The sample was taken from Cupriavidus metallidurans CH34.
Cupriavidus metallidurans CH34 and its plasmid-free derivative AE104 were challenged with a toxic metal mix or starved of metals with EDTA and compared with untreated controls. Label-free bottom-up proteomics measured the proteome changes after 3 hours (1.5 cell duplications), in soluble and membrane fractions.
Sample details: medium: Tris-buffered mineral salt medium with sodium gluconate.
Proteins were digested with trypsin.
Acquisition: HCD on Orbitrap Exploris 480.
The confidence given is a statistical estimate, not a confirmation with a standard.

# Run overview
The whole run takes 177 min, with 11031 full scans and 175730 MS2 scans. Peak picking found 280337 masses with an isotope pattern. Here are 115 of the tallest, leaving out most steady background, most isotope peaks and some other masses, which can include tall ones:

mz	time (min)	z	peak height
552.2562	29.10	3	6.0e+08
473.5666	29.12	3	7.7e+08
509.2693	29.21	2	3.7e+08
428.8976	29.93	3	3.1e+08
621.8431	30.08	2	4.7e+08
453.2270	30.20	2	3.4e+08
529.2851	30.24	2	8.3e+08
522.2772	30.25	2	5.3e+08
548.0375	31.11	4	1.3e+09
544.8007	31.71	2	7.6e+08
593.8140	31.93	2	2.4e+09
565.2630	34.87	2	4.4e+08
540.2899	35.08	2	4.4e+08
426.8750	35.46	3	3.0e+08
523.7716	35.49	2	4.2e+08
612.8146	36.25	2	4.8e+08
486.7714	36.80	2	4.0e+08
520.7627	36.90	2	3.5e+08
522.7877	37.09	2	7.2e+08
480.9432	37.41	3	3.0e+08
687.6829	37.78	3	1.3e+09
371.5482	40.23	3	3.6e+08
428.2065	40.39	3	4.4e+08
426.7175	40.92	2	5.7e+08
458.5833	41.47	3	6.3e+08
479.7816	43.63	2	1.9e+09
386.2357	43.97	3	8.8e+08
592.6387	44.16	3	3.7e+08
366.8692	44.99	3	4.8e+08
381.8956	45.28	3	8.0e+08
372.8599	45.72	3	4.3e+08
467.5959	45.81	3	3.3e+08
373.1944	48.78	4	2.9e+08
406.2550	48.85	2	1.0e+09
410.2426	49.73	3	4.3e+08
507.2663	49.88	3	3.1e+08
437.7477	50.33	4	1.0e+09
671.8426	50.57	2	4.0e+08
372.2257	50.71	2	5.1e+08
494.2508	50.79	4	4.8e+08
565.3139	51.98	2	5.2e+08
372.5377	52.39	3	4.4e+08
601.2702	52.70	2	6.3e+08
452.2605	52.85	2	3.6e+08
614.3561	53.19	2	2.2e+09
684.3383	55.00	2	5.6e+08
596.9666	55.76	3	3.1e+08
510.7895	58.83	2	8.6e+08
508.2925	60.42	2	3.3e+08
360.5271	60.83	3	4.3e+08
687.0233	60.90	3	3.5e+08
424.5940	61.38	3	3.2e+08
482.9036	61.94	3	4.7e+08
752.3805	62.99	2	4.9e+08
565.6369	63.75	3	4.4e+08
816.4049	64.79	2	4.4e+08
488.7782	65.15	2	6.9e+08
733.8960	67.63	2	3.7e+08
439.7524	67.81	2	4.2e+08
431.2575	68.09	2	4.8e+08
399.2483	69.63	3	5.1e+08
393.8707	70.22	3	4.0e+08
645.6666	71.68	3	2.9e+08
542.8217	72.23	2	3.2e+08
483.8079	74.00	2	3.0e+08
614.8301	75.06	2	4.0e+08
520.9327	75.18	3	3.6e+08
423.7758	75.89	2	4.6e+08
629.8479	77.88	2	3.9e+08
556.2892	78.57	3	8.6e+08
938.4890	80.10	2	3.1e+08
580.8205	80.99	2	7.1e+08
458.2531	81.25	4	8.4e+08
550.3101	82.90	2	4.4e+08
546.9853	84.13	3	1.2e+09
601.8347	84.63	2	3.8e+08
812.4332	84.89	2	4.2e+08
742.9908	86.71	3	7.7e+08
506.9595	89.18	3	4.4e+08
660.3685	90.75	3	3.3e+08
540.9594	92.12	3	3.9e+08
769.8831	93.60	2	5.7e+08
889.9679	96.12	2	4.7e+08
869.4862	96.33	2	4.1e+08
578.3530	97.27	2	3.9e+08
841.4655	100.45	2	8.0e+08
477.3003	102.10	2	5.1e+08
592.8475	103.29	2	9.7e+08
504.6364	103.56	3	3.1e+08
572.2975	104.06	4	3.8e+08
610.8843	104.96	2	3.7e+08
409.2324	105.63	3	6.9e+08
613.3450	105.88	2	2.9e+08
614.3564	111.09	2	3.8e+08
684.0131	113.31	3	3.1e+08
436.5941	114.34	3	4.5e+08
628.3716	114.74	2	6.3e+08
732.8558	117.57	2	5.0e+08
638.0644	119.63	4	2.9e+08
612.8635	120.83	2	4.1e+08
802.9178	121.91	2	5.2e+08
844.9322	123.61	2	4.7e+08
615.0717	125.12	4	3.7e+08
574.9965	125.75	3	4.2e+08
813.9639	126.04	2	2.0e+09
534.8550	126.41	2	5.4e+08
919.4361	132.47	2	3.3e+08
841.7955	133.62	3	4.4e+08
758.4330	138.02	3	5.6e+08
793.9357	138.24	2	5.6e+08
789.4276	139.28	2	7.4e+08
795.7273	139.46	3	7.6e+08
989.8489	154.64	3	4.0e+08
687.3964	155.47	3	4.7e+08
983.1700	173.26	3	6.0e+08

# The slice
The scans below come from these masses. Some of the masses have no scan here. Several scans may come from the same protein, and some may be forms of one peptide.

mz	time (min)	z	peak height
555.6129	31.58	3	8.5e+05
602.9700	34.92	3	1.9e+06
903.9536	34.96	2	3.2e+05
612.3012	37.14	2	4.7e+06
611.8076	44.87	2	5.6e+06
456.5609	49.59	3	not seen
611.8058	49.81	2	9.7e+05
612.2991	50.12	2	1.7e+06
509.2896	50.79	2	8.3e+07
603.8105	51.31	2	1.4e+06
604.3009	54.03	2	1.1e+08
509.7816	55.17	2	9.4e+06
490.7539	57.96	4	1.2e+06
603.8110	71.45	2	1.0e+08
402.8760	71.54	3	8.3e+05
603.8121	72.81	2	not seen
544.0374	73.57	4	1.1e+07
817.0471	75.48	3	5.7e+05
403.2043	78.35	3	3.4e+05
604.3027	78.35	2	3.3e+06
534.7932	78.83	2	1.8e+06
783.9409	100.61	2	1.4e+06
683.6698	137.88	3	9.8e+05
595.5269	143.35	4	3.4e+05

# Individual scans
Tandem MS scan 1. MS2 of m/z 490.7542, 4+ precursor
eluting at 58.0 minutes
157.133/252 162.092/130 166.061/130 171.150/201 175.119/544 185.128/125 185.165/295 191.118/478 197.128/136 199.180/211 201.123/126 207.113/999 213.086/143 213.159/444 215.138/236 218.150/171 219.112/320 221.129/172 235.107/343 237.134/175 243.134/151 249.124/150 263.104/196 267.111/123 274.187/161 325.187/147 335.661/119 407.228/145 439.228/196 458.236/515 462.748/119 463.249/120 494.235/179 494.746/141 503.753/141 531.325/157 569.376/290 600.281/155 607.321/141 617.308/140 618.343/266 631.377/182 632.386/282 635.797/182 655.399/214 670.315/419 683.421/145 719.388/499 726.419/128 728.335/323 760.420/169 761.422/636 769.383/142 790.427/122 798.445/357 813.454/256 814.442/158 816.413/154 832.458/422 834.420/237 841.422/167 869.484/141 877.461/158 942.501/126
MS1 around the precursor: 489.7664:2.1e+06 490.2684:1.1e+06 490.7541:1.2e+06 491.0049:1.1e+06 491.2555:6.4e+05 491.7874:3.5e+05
Best candidate: SFVHEQLLESATM[+15.9949]RPAK
Match confidence: secure, 99%
From: Type III secretion system flagellar brake protein YcgR PilZN domain-containing protein (Rmet_4508, Q1LEQ3)
Fragment ions:
ion	m/z
y2	218.150
y5	618.343
y6	719.388
y7	790.427
y8	877.461
y8^2	439.228
y9^2	503.753
b2	235.107
b5	600.281
b6	728.335
b7	841.422
y2-NH3	201.123
y8-CH4SO	813.454
y9-CH4SO	942.501
y9-H2O^2	494.746
a2	207.113
int. VHEQ	494.235

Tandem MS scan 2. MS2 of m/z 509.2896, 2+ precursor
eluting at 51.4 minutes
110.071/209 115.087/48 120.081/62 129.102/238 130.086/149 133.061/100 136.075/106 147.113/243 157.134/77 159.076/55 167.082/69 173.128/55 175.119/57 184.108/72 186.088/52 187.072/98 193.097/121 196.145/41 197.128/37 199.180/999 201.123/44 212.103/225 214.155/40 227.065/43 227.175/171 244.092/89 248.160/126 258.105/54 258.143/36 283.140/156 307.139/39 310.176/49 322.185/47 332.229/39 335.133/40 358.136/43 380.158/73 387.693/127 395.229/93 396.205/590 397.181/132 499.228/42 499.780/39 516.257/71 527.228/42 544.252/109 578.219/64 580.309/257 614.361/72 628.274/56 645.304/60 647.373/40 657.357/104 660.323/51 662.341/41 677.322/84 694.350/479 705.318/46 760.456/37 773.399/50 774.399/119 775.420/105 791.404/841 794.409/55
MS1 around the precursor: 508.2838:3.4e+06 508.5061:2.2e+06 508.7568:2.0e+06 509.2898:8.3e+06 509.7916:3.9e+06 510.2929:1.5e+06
Best candidate: ILPNANFTK
Match confidence: secure, 99%
From: ABC-type transporter, auxilary periplasmic component involved in toluene tolerance (ttg2D, Q1LI99)
Fragment ions:
ion	m/z
y1	147.113
y2	248.160
y3	395.229
y5	580.309
y6	694.350
y7	791.404
y7^2	396.205
b2	227.175
y1-H2O	129.102
y1-NH3	130.086
y6-NH3	677.322
y7-H2O	773.399
y7-NH3^2	387.693
a2	199.180
int. PN-CO	184.108
int. NA	186.088
int. PN	212.103
int. PNA	283.140
int. PNAN	397.181
int. PNANF	544.252
immonium F	120.081

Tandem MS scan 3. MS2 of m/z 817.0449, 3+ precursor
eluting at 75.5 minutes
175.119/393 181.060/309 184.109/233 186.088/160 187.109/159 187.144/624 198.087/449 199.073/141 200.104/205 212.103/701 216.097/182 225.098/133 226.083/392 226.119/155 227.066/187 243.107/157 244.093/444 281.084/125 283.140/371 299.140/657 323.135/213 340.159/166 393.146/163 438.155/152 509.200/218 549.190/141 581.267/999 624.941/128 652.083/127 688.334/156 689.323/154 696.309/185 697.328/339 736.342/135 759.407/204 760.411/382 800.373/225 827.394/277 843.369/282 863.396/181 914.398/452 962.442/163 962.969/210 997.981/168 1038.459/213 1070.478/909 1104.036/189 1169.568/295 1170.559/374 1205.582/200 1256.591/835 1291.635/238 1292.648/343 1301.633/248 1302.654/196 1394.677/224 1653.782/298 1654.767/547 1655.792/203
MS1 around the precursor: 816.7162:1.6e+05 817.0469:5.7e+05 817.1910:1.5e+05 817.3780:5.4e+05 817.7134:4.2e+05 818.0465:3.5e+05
Best candidate: QDPNAGAAAPYHSVGVAFDGYGER
Match confidence: secure, 99%
From: Type III secretion system flagellar brake protein YcgR PilZN domain-containing protein (Rmet_4508, Q1LEQ3)
Fragment ions:
ion	m/z
y1	175.119
y5	581.267
y7	843.369
y8	914.398
y10	1070.478
y11	1169.568
y12	1256.591
y13^2	697.328
y15	1653.782
y15^2	827.394
y19^2	962.442
y20^2	997.981
b2	244.093
y13-H2O^2	688.334
b2-H2O	226.083
b2-NH3	227.066
b3-H2O	323.135
b4-NH3	438.155
b5-NH3	509.200
b11-H2O	1038.459
a2	216.097
int. PN-CO	184.109
int. NA	186.088
int. SV	187.109
int. AGA	200.104
int. PN	212.103
int. HS	225.098
int. NAG	243.107
int. PNA	283.140
int. PNAG	340.159

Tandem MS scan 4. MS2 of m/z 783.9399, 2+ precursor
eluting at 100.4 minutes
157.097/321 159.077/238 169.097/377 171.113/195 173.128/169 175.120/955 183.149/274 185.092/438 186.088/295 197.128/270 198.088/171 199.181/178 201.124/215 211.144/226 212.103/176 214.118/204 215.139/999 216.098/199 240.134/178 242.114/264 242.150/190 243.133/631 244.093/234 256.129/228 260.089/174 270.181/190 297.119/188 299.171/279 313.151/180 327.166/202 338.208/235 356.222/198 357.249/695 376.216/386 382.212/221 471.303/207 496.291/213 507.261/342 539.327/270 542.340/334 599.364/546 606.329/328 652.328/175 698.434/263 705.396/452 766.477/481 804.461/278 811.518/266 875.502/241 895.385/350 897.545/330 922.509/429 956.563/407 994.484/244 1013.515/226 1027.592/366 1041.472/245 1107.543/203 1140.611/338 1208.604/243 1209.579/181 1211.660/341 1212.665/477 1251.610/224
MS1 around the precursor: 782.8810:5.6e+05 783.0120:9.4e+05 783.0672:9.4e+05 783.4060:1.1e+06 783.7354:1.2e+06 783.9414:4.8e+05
Best candidate: EILANEIELGQPLK
Match confidence: probable, 90%
From: Type III secretion system flagellar brake protein YcgR PilZN domain-containing protein (Rmet_4508, Q1LEQ3)
Fragment ions:
ion	m/z
y3	357.249
y5	542.340
y8	897.545
y10	1140.611
y11	1211.660
y11^2	606.329
b2	243.133
b3	356.222
b3-H2O	338.208
b6-H2O	652.328
a2	215.139
int. LAN	299.171
y11 isotope	1212.665

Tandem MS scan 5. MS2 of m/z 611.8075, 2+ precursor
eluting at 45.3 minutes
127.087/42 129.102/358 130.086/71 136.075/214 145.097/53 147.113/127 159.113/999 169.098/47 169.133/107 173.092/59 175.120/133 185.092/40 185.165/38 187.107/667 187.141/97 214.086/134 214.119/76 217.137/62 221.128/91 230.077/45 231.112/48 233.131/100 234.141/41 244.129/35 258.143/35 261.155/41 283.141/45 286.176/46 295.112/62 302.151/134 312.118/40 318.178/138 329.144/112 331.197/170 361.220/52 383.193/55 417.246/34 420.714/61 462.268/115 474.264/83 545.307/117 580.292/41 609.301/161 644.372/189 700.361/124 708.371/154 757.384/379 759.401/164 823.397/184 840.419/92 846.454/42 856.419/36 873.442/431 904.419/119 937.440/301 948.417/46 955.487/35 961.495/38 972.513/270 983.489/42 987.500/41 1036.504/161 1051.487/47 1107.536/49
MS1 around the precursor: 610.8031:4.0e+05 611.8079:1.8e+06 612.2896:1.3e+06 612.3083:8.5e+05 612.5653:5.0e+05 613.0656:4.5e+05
Best candidate: SVVNDVM[+15.9949]TSVR
Match confidence: secure, 99%
From: ABC-type transporter, auxilary periplasmic component involved in toluene tolerance (ttg2D, Q1LI99)
Fragment ions:
ion	m/z
y1	175.120
y3	361.220
y4	462.268
y5	609.301
y6	708.371
y7	823.397
y8	937.440
y9	1036.504
b2	187.107
b3	286.176
y5-CH4SO	545.307
y6-CH4SO	644.372
y7-CH4SO	759.401
y8-CH4SO	873.442
y9-CH4SO	972.513
b2-H2O	169.098
b4-NH3	383.193
a2	159.113
int. VND	329.144
Probable co-eluting peptide: ATFM[+15.9949]GPEGVGNK, 2+, precursor 612.29. Ions: y1 147.113, b2 173.092, y2 261.155, y3 318.178, y4 417.246, y5 474.264, y7 700.361, y8 757.384, y9 904.419, y10 1051.487

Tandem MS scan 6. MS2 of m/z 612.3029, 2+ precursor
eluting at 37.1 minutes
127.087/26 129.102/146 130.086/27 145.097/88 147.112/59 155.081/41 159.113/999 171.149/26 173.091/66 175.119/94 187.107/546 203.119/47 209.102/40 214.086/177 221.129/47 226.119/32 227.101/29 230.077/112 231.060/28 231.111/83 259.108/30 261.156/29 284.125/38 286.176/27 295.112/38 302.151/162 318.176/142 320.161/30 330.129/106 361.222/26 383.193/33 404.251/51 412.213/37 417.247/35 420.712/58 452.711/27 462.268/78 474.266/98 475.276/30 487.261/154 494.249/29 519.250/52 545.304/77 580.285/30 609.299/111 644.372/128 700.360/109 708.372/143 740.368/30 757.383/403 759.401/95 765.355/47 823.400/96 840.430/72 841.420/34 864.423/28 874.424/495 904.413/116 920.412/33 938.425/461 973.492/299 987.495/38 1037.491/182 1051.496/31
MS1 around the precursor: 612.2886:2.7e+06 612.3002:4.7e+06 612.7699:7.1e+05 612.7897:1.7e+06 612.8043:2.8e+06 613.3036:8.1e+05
Against scan 5, this peptide measures about 0.99 Da heavier. Shared peaks include scan 5's b2, b3, y1, y3, y4, y5, y6 and y7. Moved by the same mass: that scan's y8 to 938.425, y9 to 1037.491.
Best candidate: SVVN[+0.9840]DVM[+15.9949]TSVR
Match confidence: secure, 99%
From: ABC-type transporter, auxilary periplasmic component involved in toluene tolerance (ttg2D, Q1LI99)
Fragment ions:
ion	m/z
y1	175.119
y3	361.222
y4	462.268
y5	609.299
y6	708.372
y7	823.400
y8	938.425
y9	1037.491
y9^2	519.250
b2	187.107
b3	286.176
y5-CH4SO	545.304
y6-CH4SO	644.372
y7-CH4SO	759.401
y8-CH4SO	874.424
y8-H2O	920.412
y9-CH4SO	973.492
b4-H2O	383.193
a2	159.113
int. N[+0.9840]D	231.060
int. VN[+0.9840]D	330.129

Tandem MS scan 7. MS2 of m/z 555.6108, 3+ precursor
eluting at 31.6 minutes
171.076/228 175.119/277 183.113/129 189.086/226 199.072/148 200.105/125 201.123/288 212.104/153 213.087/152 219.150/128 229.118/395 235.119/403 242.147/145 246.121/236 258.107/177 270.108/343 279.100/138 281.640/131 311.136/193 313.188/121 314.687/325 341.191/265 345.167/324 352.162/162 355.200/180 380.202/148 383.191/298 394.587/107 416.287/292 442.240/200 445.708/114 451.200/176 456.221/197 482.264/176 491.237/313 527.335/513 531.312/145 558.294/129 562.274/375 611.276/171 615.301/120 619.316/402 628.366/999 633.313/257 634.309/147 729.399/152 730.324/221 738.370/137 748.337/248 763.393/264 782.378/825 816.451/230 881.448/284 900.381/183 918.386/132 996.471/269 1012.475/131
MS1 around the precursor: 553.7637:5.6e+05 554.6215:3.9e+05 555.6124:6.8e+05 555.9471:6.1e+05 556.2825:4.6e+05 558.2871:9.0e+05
Best candidate: HPQQAADTSTPDGLVK
Match confidence: secure, 99%
From: ABC-type transporter, auxilary periplasmic component involved in toluene tolerance (ttg2D, Q1LI99)
Fragment ions:
ion	m/z
y4	416.287
y5	531.312
y6	628.366
y6^2	314.687
y8	816.451
b2	235.119
b4	491.237
b4^2	246.121
b5	562.274
b5^2	281.640
b6	633.313
b7	748.337
b3-H2O	345.167
b6-H2O	615.301
b7-H2O	730.324
int. AAD	258.107
int. PDG	270.108
int. PDGL	383.191
int. PDGLV	482.264
int. PQQAAD	611.276

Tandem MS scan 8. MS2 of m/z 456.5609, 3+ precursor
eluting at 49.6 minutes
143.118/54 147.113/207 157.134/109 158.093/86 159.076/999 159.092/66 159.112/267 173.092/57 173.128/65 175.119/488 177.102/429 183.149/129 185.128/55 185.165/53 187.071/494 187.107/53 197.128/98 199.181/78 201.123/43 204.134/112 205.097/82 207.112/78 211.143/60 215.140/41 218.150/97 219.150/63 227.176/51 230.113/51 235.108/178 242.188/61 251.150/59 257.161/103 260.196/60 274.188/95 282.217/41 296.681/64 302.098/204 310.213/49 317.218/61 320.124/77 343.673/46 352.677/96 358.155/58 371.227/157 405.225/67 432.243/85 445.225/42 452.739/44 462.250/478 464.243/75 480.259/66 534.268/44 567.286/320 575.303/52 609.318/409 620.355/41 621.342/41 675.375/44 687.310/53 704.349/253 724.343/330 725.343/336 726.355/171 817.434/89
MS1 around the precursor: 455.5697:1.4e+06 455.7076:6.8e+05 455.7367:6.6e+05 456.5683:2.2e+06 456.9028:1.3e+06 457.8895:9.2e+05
Best candidate: GFTGTSIHSFSAR
Match confidence: secure, 99%
From: Type III secretion system flagellar brake protein YcgR PilZN domain-containing protein (Rmet_4508, Q1LEQ3)
Fragment ions:
ion	m/z
y1	175.119
y4	480.259
y5	567.286
y6	704.349
y6^2	352.677
y7	817.434
y8^2	452.739
b2	205.097
y1-NH3	158.093
y4-H2O	462.250
y6-H2O^2	343.673
a2	177.102

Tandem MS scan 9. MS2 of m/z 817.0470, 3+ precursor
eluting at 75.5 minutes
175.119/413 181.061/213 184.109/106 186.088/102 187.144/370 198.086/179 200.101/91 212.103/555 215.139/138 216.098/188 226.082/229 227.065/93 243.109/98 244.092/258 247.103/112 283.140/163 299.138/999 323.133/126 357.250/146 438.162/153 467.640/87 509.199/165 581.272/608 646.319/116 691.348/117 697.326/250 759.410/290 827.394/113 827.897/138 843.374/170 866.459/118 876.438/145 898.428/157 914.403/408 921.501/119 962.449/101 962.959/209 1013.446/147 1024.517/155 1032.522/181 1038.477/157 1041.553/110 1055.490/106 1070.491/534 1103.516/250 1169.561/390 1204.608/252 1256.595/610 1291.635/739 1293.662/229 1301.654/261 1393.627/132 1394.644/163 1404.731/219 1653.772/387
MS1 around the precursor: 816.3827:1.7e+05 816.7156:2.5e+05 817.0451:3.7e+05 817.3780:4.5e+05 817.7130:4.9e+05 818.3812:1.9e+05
The same precursor as scan 3 and at about the same time. The peaks in common include that scan's y8, y10, y11, y12, y13^2, y15, y15^2 and y19^2.
Best candidate: QDPNAGAAAPYHSVGVAFDGYGER
Match confidence: secure, 99%
From: Type III secretion system flagellar brake protein YcgR PilZN domain-containing protein (Rmet_4508, Q1LEQ3)
Fragment ions:
ion	m/z
y1	175.119
y5	581.272
y7	843.374
y8	914.403
y10	1070.491
y11	1169.561
y12	1256.595
y13	1393.627
y13^2	697.326
y15	1653.772
y15^2	827.394
y17^2	898.428
y19^2	962.449
y22^2	1103.516
b2	244.092
b2-H2O	226.082
b2-NH3	227.065
b3-H2O	323.133
b4-NH3	438.162
b5-NH3	509.199
b11-H2O	1038.477
a2	216.098
int. PN-CO	184.109
int. NA	186.088
int. AGA	200.101
int. PN	212.103
int. NAG	243.109
int. PNA	283.140
y15^2 isotope	827.897
y19^2 isotope	962.959

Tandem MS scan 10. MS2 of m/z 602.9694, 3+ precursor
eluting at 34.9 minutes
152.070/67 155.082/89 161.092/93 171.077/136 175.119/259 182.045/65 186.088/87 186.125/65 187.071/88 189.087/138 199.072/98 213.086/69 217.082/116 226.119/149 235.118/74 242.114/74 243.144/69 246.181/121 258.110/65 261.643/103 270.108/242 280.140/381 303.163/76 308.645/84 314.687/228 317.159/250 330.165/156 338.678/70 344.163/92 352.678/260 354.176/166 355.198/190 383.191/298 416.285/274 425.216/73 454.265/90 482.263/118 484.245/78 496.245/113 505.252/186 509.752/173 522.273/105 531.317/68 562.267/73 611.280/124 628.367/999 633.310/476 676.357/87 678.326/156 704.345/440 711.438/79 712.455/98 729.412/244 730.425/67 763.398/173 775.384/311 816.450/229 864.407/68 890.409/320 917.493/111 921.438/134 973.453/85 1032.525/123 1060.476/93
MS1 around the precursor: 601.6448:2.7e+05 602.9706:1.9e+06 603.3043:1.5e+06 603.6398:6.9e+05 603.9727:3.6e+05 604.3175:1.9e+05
Relative to scan 7, this peptide measures about 142.08 Da heavier. Recurring here: that scan's y4, y5, y6, y6^2 and y8. Shifted by that mass, divided by the ion's charge: that scan's b4 to 633.310 (b6 here), b4^2 to 317.159 (b6^2 here), b5 to 704.345 (b7 here), b5^2 to 352.678 (b7^2 here), b6 to 775.384 (b8 here).
Best candidate: AAHPQQAADTSTPDGLVK
Match confidence: secure, 99%
From: ABC-type transporter, auxilary periplasmic component involved in toluene tolerance (ttg2D, Q1LI99)
Fragment ions:
ion	m/z
y2	246.181
y4	416.285
y5	531.317
y6	628.367
y6^2	314.687
y7	729.412
y8	816.450
y9	917.493
y10	1032.525
b3	280.140
b5	505.252
b6	633.310
b6^2	317.159
b7	704.345
b7^2	352.678
b8	775.384
b9	890.409
b6-NH3^2	308.645
b7-NH3^2	344.163
b10-H2O	973.453
b11-H2O	1060.476
int. TS-CO	161.092
int. TS-H2O	171.077
int. AD	187.071
int. TS	189.087
int. DT-H2O	199.072
int. PD	213.086
int. DT	217.082
int. PQ	226.119
int. HP	235.118
int. AAD	258.110
int. PDG	270.108
int. PQQ	354.176
int. PDGL	383.191
int. PQQA	425.216
int. PDGLV	482.263
int. PQQAAD	611.280

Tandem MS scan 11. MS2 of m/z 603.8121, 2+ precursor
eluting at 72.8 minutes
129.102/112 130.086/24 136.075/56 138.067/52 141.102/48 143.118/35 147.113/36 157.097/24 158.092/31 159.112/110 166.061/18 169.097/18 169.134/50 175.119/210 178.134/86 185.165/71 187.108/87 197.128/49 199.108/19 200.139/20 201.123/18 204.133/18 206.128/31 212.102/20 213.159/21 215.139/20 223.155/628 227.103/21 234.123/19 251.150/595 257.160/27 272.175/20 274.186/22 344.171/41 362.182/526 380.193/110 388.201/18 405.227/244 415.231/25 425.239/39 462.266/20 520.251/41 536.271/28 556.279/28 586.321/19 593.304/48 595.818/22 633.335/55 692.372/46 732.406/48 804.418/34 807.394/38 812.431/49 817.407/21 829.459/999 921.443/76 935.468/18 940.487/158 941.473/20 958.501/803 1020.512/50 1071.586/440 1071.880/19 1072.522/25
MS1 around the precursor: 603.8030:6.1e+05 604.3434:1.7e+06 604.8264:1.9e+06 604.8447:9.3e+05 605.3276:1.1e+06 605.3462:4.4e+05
Against scan 5, this peptide measures about 15.99 Da lighter. Shared peaks include that scan's b2, y1 and y4. Moved by the same mass: that scan's y5 to 593.304, y6 to 692.372, y7 to 807.394, y8 to 921.443, y9 to 1020.512.
Best candidate: SVVNDVMTSVR
Match confidence: probable, 90%
From: ABC-type transporter, auxilary periplasmic component involved in toluene tolerance (ttg2D, Q1LI99)
Fragment ions:
ion	m/z
y1	175.119
y2	274.186
y4	462.266
y5	593.304
y6	692.372
y7	807.394
y8	921.443
y9	1020.512
b2	187.108
y1-NH3	158.092
y2-NH3	257.160
b2-H2O	169.097
a2	159.112

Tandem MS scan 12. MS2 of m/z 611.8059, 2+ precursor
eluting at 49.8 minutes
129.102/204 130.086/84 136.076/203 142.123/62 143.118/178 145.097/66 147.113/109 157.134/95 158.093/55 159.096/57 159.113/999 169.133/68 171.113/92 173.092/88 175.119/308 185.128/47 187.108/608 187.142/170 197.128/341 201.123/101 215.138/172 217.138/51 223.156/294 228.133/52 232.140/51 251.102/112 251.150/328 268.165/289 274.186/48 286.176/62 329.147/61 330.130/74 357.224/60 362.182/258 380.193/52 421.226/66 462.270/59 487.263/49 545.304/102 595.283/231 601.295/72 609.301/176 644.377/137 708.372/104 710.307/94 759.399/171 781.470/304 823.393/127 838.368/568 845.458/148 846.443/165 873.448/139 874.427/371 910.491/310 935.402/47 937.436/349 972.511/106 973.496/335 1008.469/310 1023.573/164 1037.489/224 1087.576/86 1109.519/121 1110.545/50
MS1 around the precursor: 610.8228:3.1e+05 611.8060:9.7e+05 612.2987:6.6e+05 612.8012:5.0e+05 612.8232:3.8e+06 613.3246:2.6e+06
Same precursor as scan 5, but 5 min later. The peaks in common include scan 5's b2, b3, y1, y4, y5, y6, y7 and y8.
Best candidate: SVVNDVM[+15.9949]TSVR
Match confidence: secure, 99%
From: ABC-type transporter, auxilary periplasmic component involved in toluene tolerance (ttg2D, Q1LI99)
Fragment ions:
ion	m/z
y1	175.119
y2	274.186
y4	462.270
y5	609.301
y6	708.372
y7	823.393
y8	937.436
b2	187.108
b3	286.176
y1-NH3	158.093
y5-CH4SO	545.304
y7-CH4SO	759.399
y9-CH4SO	972.511
b3-H2O	268.165
a2	159.113
int. VND	329.147

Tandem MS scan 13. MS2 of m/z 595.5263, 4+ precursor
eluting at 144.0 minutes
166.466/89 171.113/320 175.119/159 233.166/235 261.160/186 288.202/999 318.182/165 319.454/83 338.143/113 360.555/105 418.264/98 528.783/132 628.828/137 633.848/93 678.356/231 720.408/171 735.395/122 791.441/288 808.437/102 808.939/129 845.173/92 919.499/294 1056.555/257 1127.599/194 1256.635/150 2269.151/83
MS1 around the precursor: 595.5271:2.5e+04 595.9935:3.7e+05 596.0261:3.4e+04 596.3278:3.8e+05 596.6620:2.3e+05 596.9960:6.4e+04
Best candidate: not identified
Seems to contain ions of: VAFLVEAHQAGIFDIR, 3+, precursor 595.99. Ions: b2 171.113, y1 175.119, y2 288.202, b3 318.182, y6 720.408, y7 791.441, y8 919.499, y9 1056.555, y10 1127.599, y11 1256.635

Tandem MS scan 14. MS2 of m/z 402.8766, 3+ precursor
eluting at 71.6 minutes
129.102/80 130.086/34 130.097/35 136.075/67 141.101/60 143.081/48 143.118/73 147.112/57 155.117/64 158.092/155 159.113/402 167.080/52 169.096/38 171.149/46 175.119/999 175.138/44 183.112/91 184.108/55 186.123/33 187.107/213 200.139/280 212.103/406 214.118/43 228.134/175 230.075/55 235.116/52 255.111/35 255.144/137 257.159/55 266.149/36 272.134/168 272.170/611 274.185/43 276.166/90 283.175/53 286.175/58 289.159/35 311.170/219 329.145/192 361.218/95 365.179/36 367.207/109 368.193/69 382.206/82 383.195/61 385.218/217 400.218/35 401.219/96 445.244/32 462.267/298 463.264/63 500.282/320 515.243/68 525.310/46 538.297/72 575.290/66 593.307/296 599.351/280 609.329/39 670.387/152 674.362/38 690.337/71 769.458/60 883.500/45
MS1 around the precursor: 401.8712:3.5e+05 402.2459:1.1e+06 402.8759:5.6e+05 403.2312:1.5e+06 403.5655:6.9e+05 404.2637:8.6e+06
The same neutral mass as scan 11, at another charge. Recurring here: scan 11's b2, y1, y2, y4 and y5.
Best candidate: SVVNDVMTSVR
Match confidence: secure, 99%
From: ABC-type transporter, auxilary periplasmic component involved in toluene tolerance (ttg2D, Q1LI99)
Fragment ions:
ion	m/z
y1	175.119
y2	274.185
y3	361.218
y4	462.267
y5	593.307
b2	187.107
b3	286.175
b4	400.218
b5	515.243
y1-NH3	158.092
y2-NH3	257.159
y4-NH3	445.244
y5-H2O	575.290
y6-H2O	674.362
b2-H2O	169.096
b4-H2O	382.206
b4-NH3	383.195
a2	159.113
int. VND	329.145

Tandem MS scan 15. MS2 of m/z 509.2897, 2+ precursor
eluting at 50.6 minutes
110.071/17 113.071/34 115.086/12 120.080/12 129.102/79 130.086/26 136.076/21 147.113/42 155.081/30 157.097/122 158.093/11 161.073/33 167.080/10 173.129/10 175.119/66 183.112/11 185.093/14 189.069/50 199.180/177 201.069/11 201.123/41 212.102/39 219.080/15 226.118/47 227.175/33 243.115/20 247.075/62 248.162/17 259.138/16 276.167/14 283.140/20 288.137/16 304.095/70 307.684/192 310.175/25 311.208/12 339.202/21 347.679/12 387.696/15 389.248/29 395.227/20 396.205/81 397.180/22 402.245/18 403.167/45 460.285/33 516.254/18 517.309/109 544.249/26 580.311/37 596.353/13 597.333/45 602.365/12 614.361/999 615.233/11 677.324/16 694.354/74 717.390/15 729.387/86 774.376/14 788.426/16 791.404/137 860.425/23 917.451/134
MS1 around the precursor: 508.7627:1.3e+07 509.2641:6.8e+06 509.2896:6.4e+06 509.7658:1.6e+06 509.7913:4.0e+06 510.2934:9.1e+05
The same precursor as scan 2. Recurring here: that scan's b2, y1, y2, y3, y5, y6, y7 and y7^2.
Best candidate: ILPNANFTK
Match confidence: secure, 99%
From: ABC-type transporter, auxilary periplasmic component involved in toluene tolerance (ttg2D, Q1LI99)
Fragment ions:
ion	m/z
y1	147.113
y2	248.162
y3	395.227
y5	580.311
y6	694.354
y6^2	347.679
y7	791.404
y7^2	396.205
b2	227.175
y1-H2O	129.102
y1-NH3	130.086
y6-NH3	677.324
y7-NH3	774.376
y7-NH3^2	387.696
a2	199.180
int. PNA	283.140
int. PNAN	397.180
int. PNANF	544.249
immonium F	120.080

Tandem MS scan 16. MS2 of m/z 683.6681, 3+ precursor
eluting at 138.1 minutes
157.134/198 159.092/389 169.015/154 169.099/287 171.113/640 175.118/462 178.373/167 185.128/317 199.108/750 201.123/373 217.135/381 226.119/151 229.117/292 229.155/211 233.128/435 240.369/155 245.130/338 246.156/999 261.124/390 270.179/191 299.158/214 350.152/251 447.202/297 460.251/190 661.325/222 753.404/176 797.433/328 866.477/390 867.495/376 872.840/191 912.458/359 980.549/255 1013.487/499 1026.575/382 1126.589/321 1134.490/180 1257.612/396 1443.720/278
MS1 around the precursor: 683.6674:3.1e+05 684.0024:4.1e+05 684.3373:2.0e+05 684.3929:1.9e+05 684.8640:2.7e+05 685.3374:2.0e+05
Best candidate: TPFPYWMLTDISHVDAR
Match confidence: secure, 99%
From: Type III secretion system flagellar brake protein YcgR PilZN domain-containing protein (Rmet_4508, Q1LEQ3)
Fragment ions:
ion	m/z
y1	175.118
y2	246.156
y4	460.251
y5^2	299.158
y7	797.433
y8	912.458
y9	1013.487
y10	1126.589
y11	1257.612
y12	1443.720
b2	199.108
a2	171.113
int. IS	201.123
int. PF-CO	217.135
int. DI	229.117
int. PY-CO	233.128
int. PF	245.130
int. PY	261.124
int. YW	350.152
int. PYW	447.202
immonium W	159.092

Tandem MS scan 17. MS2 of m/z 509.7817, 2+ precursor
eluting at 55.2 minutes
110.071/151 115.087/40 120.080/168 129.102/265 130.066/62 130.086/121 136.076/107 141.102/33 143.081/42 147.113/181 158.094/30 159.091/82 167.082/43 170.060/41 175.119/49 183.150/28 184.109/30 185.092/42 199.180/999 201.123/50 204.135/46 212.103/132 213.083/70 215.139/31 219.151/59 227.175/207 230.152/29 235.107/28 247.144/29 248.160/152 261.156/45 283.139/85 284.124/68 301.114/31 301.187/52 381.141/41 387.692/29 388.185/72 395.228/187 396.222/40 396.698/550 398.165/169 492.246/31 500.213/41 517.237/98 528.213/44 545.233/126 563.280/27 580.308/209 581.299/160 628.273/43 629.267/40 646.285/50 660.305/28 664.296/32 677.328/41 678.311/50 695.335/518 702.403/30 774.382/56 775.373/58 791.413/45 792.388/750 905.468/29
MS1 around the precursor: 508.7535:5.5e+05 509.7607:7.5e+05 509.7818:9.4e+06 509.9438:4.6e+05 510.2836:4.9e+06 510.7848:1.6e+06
Relative to scan 15, the neutral mass is about 0.98 Da heavier. Recurring here: scan 15's b2, y1, y2, y3 and y5. Shifted by that mass, divided by the ion's charge: that scan's y6 to 695.335, y7 to 792.388, y7^2 to 396.698.
Best candidate: ILPN[+0.9840]ANFTK
Match confidence: probable, 85%
Lower-ranked matches: ILPNAN[+0.9840]FTK (outside chance, 15%)
Too few site-determining ions to place the modification firmly.
From: ABC-type transporter, auxilary periplasmic component involved in toluene tolerance (ttg2D, Q1LI99)
Fragment ions for the leading candidate:
ion	m/z
y1	147.113
y2	248.160
y3	395.228
y5	580.308
y6	695.335
y7	792.388
y7^2	396.698
y8	905.468
b2	227.175
y1-H2O	129.102
y1-NH3	130.086
y2-H2O	230.152
y4-NH3	492.246
y5-NH3	563.280
y6-H2O	677.328
y6-NH3	678.311
y7-H2O	774.382
y7-H2O^2	387.692
y7-NH3^2	388.185
a2	199.180
int. PN[+0.9840]A	284.124
int. N[+0.9840]AN	301.114
int. PN[+0.9840]AN	398.165
int. PN[+0.9840]ANF	545.233
int. PN[+0.9840]ANFT	646.285
immonium F	120.080

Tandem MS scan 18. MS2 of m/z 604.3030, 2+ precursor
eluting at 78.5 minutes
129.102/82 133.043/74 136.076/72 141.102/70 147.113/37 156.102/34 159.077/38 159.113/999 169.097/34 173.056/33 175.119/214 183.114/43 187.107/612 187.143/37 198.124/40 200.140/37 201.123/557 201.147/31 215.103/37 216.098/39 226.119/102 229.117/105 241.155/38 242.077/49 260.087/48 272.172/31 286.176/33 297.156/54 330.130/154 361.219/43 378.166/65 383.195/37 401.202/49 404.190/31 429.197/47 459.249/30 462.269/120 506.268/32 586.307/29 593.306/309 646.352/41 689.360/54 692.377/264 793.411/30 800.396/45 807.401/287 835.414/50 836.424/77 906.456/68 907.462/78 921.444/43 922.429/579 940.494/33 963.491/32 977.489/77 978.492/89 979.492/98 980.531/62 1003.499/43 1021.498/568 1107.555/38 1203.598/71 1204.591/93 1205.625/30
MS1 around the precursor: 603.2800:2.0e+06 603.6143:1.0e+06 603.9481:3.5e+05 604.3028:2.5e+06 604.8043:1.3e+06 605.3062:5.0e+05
Against scan 11, the neutral mass is about 0.98 Da heavier. Shared peaks include that scan's b2, y1, y4, y5, y6 and y7. Shifted by that mass: that scan's y8 to 922.429, y9 to 1021.498.
Best candidate: SVVN[+0.9840]DVMTSVR
Match confidence: secure, 99%
From: ABC-type transporter, auxilary periplasmic component involved in toluene tolerance (ttg2D, Q1LI99)
Fragment ions:
ion	m/z
y1	175.119
y3	361.219
y4	462.269
y5	593.306
y5^2	297.156
y6	692.377
y7	807.401
y8	922.429
y9	1021.498
b2	187.107
b3	286.176
b4	401.202
b2-H2O	169.097
b4-H2O	383.195
a2	159.113
int. VN[+0.9840]	215.103
int. VN[+0.9840]D	330.130
int. VVN[+0.9840]D	429.197

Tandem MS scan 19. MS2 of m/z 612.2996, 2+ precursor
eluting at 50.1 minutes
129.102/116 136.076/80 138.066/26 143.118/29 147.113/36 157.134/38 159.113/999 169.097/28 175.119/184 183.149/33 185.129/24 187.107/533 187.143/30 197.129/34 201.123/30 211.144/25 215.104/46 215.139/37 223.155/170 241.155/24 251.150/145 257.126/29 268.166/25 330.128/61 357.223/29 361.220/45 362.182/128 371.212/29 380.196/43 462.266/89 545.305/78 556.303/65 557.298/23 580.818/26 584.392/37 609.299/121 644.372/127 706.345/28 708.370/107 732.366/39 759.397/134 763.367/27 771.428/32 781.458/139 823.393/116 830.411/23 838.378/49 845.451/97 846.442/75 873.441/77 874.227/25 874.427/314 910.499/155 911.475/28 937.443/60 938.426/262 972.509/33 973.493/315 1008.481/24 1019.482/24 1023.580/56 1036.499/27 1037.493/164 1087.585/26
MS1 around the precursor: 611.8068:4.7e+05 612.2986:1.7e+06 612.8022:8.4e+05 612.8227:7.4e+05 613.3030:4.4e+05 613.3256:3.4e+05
The same precursor as scan 6, but 13 min later. The peaks in common include that scan's y1, y3, y4, y5, y6, y7, y8 and y9.
Best candidate: SVVN[+0.9840]DVM[+15.9949]TSVR
Match confidence: secure, 99%
From: ABC-type transporter, auxilary periplasmic component involved in toluene tolerance (ttg2D, Q1LI99)
Fragment ions:
ion	m/z
y1	175.119
y3	361.220
y4	462.266
y5	609.299
y6	708.370
y7	823.393
y8	938.426
y9	1037.493
b2	187.107
y5-CH4SO	545.305
y6-CH4SO	644.372
y7-CH4SO	759.397
y8-CH4SO	874.427
y9-CH4SO	973.493
y9-H2O	1019.482
b2-H2O	169.097
b3-H2O	268.166
a2	159.113
int. VN[+0.9840]	215.104
int. VN[+0.9840]D	330.128

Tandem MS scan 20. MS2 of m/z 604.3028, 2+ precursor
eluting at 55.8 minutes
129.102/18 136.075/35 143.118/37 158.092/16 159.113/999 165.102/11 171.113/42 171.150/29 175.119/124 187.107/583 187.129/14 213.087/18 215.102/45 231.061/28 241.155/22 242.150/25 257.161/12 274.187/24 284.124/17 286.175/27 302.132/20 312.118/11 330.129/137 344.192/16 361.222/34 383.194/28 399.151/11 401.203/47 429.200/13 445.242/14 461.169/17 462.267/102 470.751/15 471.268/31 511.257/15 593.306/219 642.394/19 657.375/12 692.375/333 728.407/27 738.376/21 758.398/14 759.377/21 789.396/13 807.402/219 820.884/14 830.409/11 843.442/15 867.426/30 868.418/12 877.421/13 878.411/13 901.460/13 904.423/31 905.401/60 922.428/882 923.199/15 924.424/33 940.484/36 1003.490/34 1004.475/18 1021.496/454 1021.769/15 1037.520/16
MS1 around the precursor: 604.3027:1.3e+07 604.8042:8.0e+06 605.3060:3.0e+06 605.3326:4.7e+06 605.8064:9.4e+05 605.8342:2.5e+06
The same precursor as scan 18, but 23 min earlier. Shared peaks include scan 18's y1, y3, y4, y5, y6, y7, y8 and y9.
Best candidate: SVVN[+0.9840]DVMTSVR
Match confidence: secure, 99%
From: ABC-type transporter, auxilary periplasmic component involved in toluene tolerance (ttg2D, Q1LI99)
Fragment ions:
ion	m/z
y1	175.119
y2	274.187
y3	361.222
y4	462.267
y5	593.306
y6	692.375
y7	807.402
y8	922.428
y9	1021.496
y9^2	511.257
b2	187.107
b3	286.175
b4	401.203
y1-NH3	158.092
y2-NH3	257.161
y3-NH3	344.192
y4-NH3	445.242
y7-H2O	789.396
y8-H2O	904.423
y8-NH3	905.401
y9-H2O	1003.490
y9-NH3	1004.475
b4-H2O	383.194
a2	159.113
int. VN[+0.9840]	215.102
int. N[+0.9840]D	231.061
int. VN[+0.9840]D	330.129
int. VVN[+0.9840]D	429.200
int. N[+0.9840]DVM	461.169

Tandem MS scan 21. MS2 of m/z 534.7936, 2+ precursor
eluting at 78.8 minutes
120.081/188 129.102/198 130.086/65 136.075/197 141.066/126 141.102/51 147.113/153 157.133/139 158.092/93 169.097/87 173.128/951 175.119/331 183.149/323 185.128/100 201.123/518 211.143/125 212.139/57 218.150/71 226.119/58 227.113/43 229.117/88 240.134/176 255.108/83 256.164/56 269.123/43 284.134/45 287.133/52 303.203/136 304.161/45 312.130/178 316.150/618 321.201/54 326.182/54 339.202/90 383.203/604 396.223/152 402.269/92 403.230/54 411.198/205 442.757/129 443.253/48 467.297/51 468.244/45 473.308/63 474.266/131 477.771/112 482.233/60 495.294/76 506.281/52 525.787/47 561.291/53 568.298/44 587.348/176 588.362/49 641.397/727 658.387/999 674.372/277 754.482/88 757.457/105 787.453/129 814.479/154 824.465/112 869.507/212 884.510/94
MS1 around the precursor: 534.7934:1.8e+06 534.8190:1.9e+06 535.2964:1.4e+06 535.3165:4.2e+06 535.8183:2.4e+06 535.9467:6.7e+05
Best candidate: unassigned
Seems to contain ions of: SLDIPAAVGVK, 2+, precursor 535.32. Ions: y1 147.113, b2 201.123, y3 303.203, b3 316.150, y4 402.269, y5 473.308, y7 641.397, y8 754.482, y9 869.507

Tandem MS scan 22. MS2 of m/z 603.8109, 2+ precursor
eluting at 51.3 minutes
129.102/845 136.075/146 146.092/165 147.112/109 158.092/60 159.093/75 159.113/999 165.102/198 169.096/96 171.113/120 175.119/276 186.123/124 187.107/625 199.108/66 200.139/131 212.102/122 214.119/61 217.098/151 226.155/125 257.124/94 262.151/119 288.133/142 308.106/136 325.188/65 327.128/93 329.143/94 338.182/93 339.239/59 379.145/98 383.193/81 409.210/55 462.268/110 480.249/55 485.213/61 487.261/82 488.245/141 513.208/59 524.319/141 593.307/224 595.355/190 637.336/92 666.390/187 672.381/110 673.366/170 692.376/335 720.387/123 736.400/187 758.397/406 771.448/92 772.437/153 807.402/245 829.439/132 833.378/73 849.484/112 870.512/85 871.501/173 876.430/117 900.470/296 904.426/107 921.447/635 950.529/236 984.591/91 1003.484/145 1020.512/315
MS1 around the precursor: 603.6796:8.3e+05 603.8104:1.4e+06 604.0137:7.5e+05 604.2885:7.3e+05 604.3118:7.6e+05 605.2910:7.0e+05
Same neutral mass as scan 14, in a different charge state, but 20 min earlier. Recurring here: scan 14's b2, y1, y4 and y5.
Best candidate: SVVNDVMTSVR
Match confidence: secure, 99%
From: ABC-type transporter, auxilary periplasmic component involved in toluene tolerance (ttg2D, Q1LI99)
Fragment ions:
ion	m/z
y1	175.119
y4	462.268
y5	593.307
y6	692.376
y7	807.402
y8	921.447
y9	1020.512
b2	187.107
y1-NH3	158.092
y6-NH3^2	338.182
y8-NH3	904.426
y9-NH3	1003.484
b2-H2O	169.096
b4-NH3	383.193
a2	159.113
int. VND	329.143

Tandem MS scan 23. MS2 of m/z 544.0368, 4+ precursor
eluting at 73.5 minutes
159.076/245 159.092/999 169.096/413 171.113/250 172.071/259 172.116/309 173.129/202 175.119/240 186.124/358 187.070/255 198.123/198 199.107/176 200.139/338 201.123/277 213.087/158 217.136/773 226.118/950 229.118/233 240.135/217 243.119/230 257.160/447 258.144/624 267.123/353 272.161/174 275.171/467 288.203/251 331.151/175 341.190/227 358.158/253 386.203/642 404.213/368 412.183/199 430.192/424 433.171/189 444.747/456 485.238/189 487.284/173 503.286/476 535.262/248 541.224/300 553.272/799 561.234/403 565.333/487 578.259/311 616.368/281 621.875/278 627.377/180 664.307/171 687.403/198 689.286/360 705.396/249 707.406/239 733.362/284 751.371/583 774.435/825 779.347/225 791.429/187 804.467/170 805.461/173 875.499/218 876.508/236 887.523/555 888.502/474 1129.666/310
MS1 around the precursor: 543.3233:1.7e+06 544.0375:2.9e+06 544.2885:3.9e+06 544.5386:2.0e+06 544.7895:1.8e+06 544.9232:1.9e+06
Best candidate: ADKDMQAGNIGK[+57.0215]ISALVEQK
Match confidence: favoured, 75%
From: ABC-type transporter, auxilary periplasmic component involved in toluene tolerance (ttg2D, Q1LI99), if the peptide is right
Fragment ions:
ion	m/z
y2	275.171
y3	404.213
y4	503.286
y5	616.368
y6	687.403
y7	774.435
y8	887.523
y10	1129.666
y10^2	565.333
y11^2	621.875
y13^2	707.406
b2	187.070
b4	430.192
b5	561.234
b6	689.286
y2-H2O	257.160
y2-NH3	258.144
y3-H2O	386.203
b4-H2O	412.183
a2	159.076
int. ISA	272.161

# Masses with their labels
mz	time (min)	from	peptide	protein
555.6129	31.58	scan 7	HPQQAADTSTPDGLVK	ttg2D
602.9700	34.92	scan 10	AAHPQQAADTSTPDGLVK	ttg2D
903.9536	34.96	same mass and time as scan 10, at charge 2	AAHPQQAADTSTPDGLVK	ttg2D
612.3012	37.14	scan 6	SVVN[+0.9840]DVM[+15.9949]TSVR	ttg2D
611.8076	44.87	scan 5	SVVNDVM[+15.9949]TSVR	ttg2D
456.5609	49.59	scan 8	GFTGTSIHSFSAR	Type III secretion system flagellar brake protein YcgR PilZN domain-containing protein (Q1LEQ3)
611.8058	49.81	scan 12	SVVNDVM[+15.9949]TSVR	ttg2D
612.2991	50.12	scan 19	SVVN[+0.9840]DVM[+15.9949]TSVR	ttg2D
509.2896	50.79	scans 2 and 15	ILPNANFTK	ttg2D
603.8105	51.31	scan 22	SVVNDVMTSVR	ttg2D
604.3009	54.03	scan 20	SVVN[+0.9840]DVMTSVR	ttg2D
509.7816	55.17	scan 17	ILPN[+0.9840]ANFTK (site uncertain)	ttg2D
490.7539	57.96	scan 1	SFVHEQLLESATM[+15.9949]RPAK	Type III secretion system flagellar brake protein YcgR PilZN domain-containing protein (Q1LEQ3)
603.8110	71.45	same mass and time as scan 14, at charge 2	SVVNDVMTSVR	ttg2D
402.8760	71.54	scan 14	SVVNDVMTSVR	ttg2D
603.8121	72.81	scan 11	SVVNDVMTSVR	ttg2D
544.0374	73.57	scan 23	ADKDMQAGNIGK[+57.0215]ISALVEQK (uncertain)	ttg2D, if the peptide is right
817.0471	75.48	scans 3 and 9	QDPNAGAAAPYHSVGVAFDGYGER	Type III secretion system flagellar brake protein YcgR PilZN domain-containing protein (Q1LEQ3)
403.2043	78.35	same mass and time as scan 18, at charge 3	SVVN[+0.9840]DVMTSVR	ttg2D
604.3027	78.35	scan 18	SVVN[+0.9840]DVMTSVR	ttg2D
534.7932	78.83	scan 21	unknown	-
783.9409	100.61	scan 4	EILANEIELGQPLK	Type III secretion system flagellar brake protein YcgR PilZN domain-containing protein (Q1LEQ3)
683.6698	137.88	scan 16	TPFPYWMLTDISHVDAR	Type III secretion system flagellar brake protein YcgR PilZN domain-containing protein (Q1LEQ3)
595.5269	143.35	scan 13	unknown	-

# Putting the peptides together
- Scans 1, 3, 4, 8, 9 and 16: 5 peptides of Type III secretion system flagellar brake protein YcgR PilZN domain-containing protein (Rmet_4508, Q1LEQ3). These scans cover residues 4-17, 128-140, 147-163, 240-263 and 270-286 of its 290 residues.
- Scans 2, 5, 6, 7, 10, 11, 12, 14, 15, 17, 18, 19, 20 and 22: 4 peptides of ABC-type transporter, auxilary periplasmic component involved in toluene tolerance (ttg2D, Q1LI99). These scans cover residues 18-46 and 67-75 of its 208 residues. Scan 23 may belong here too.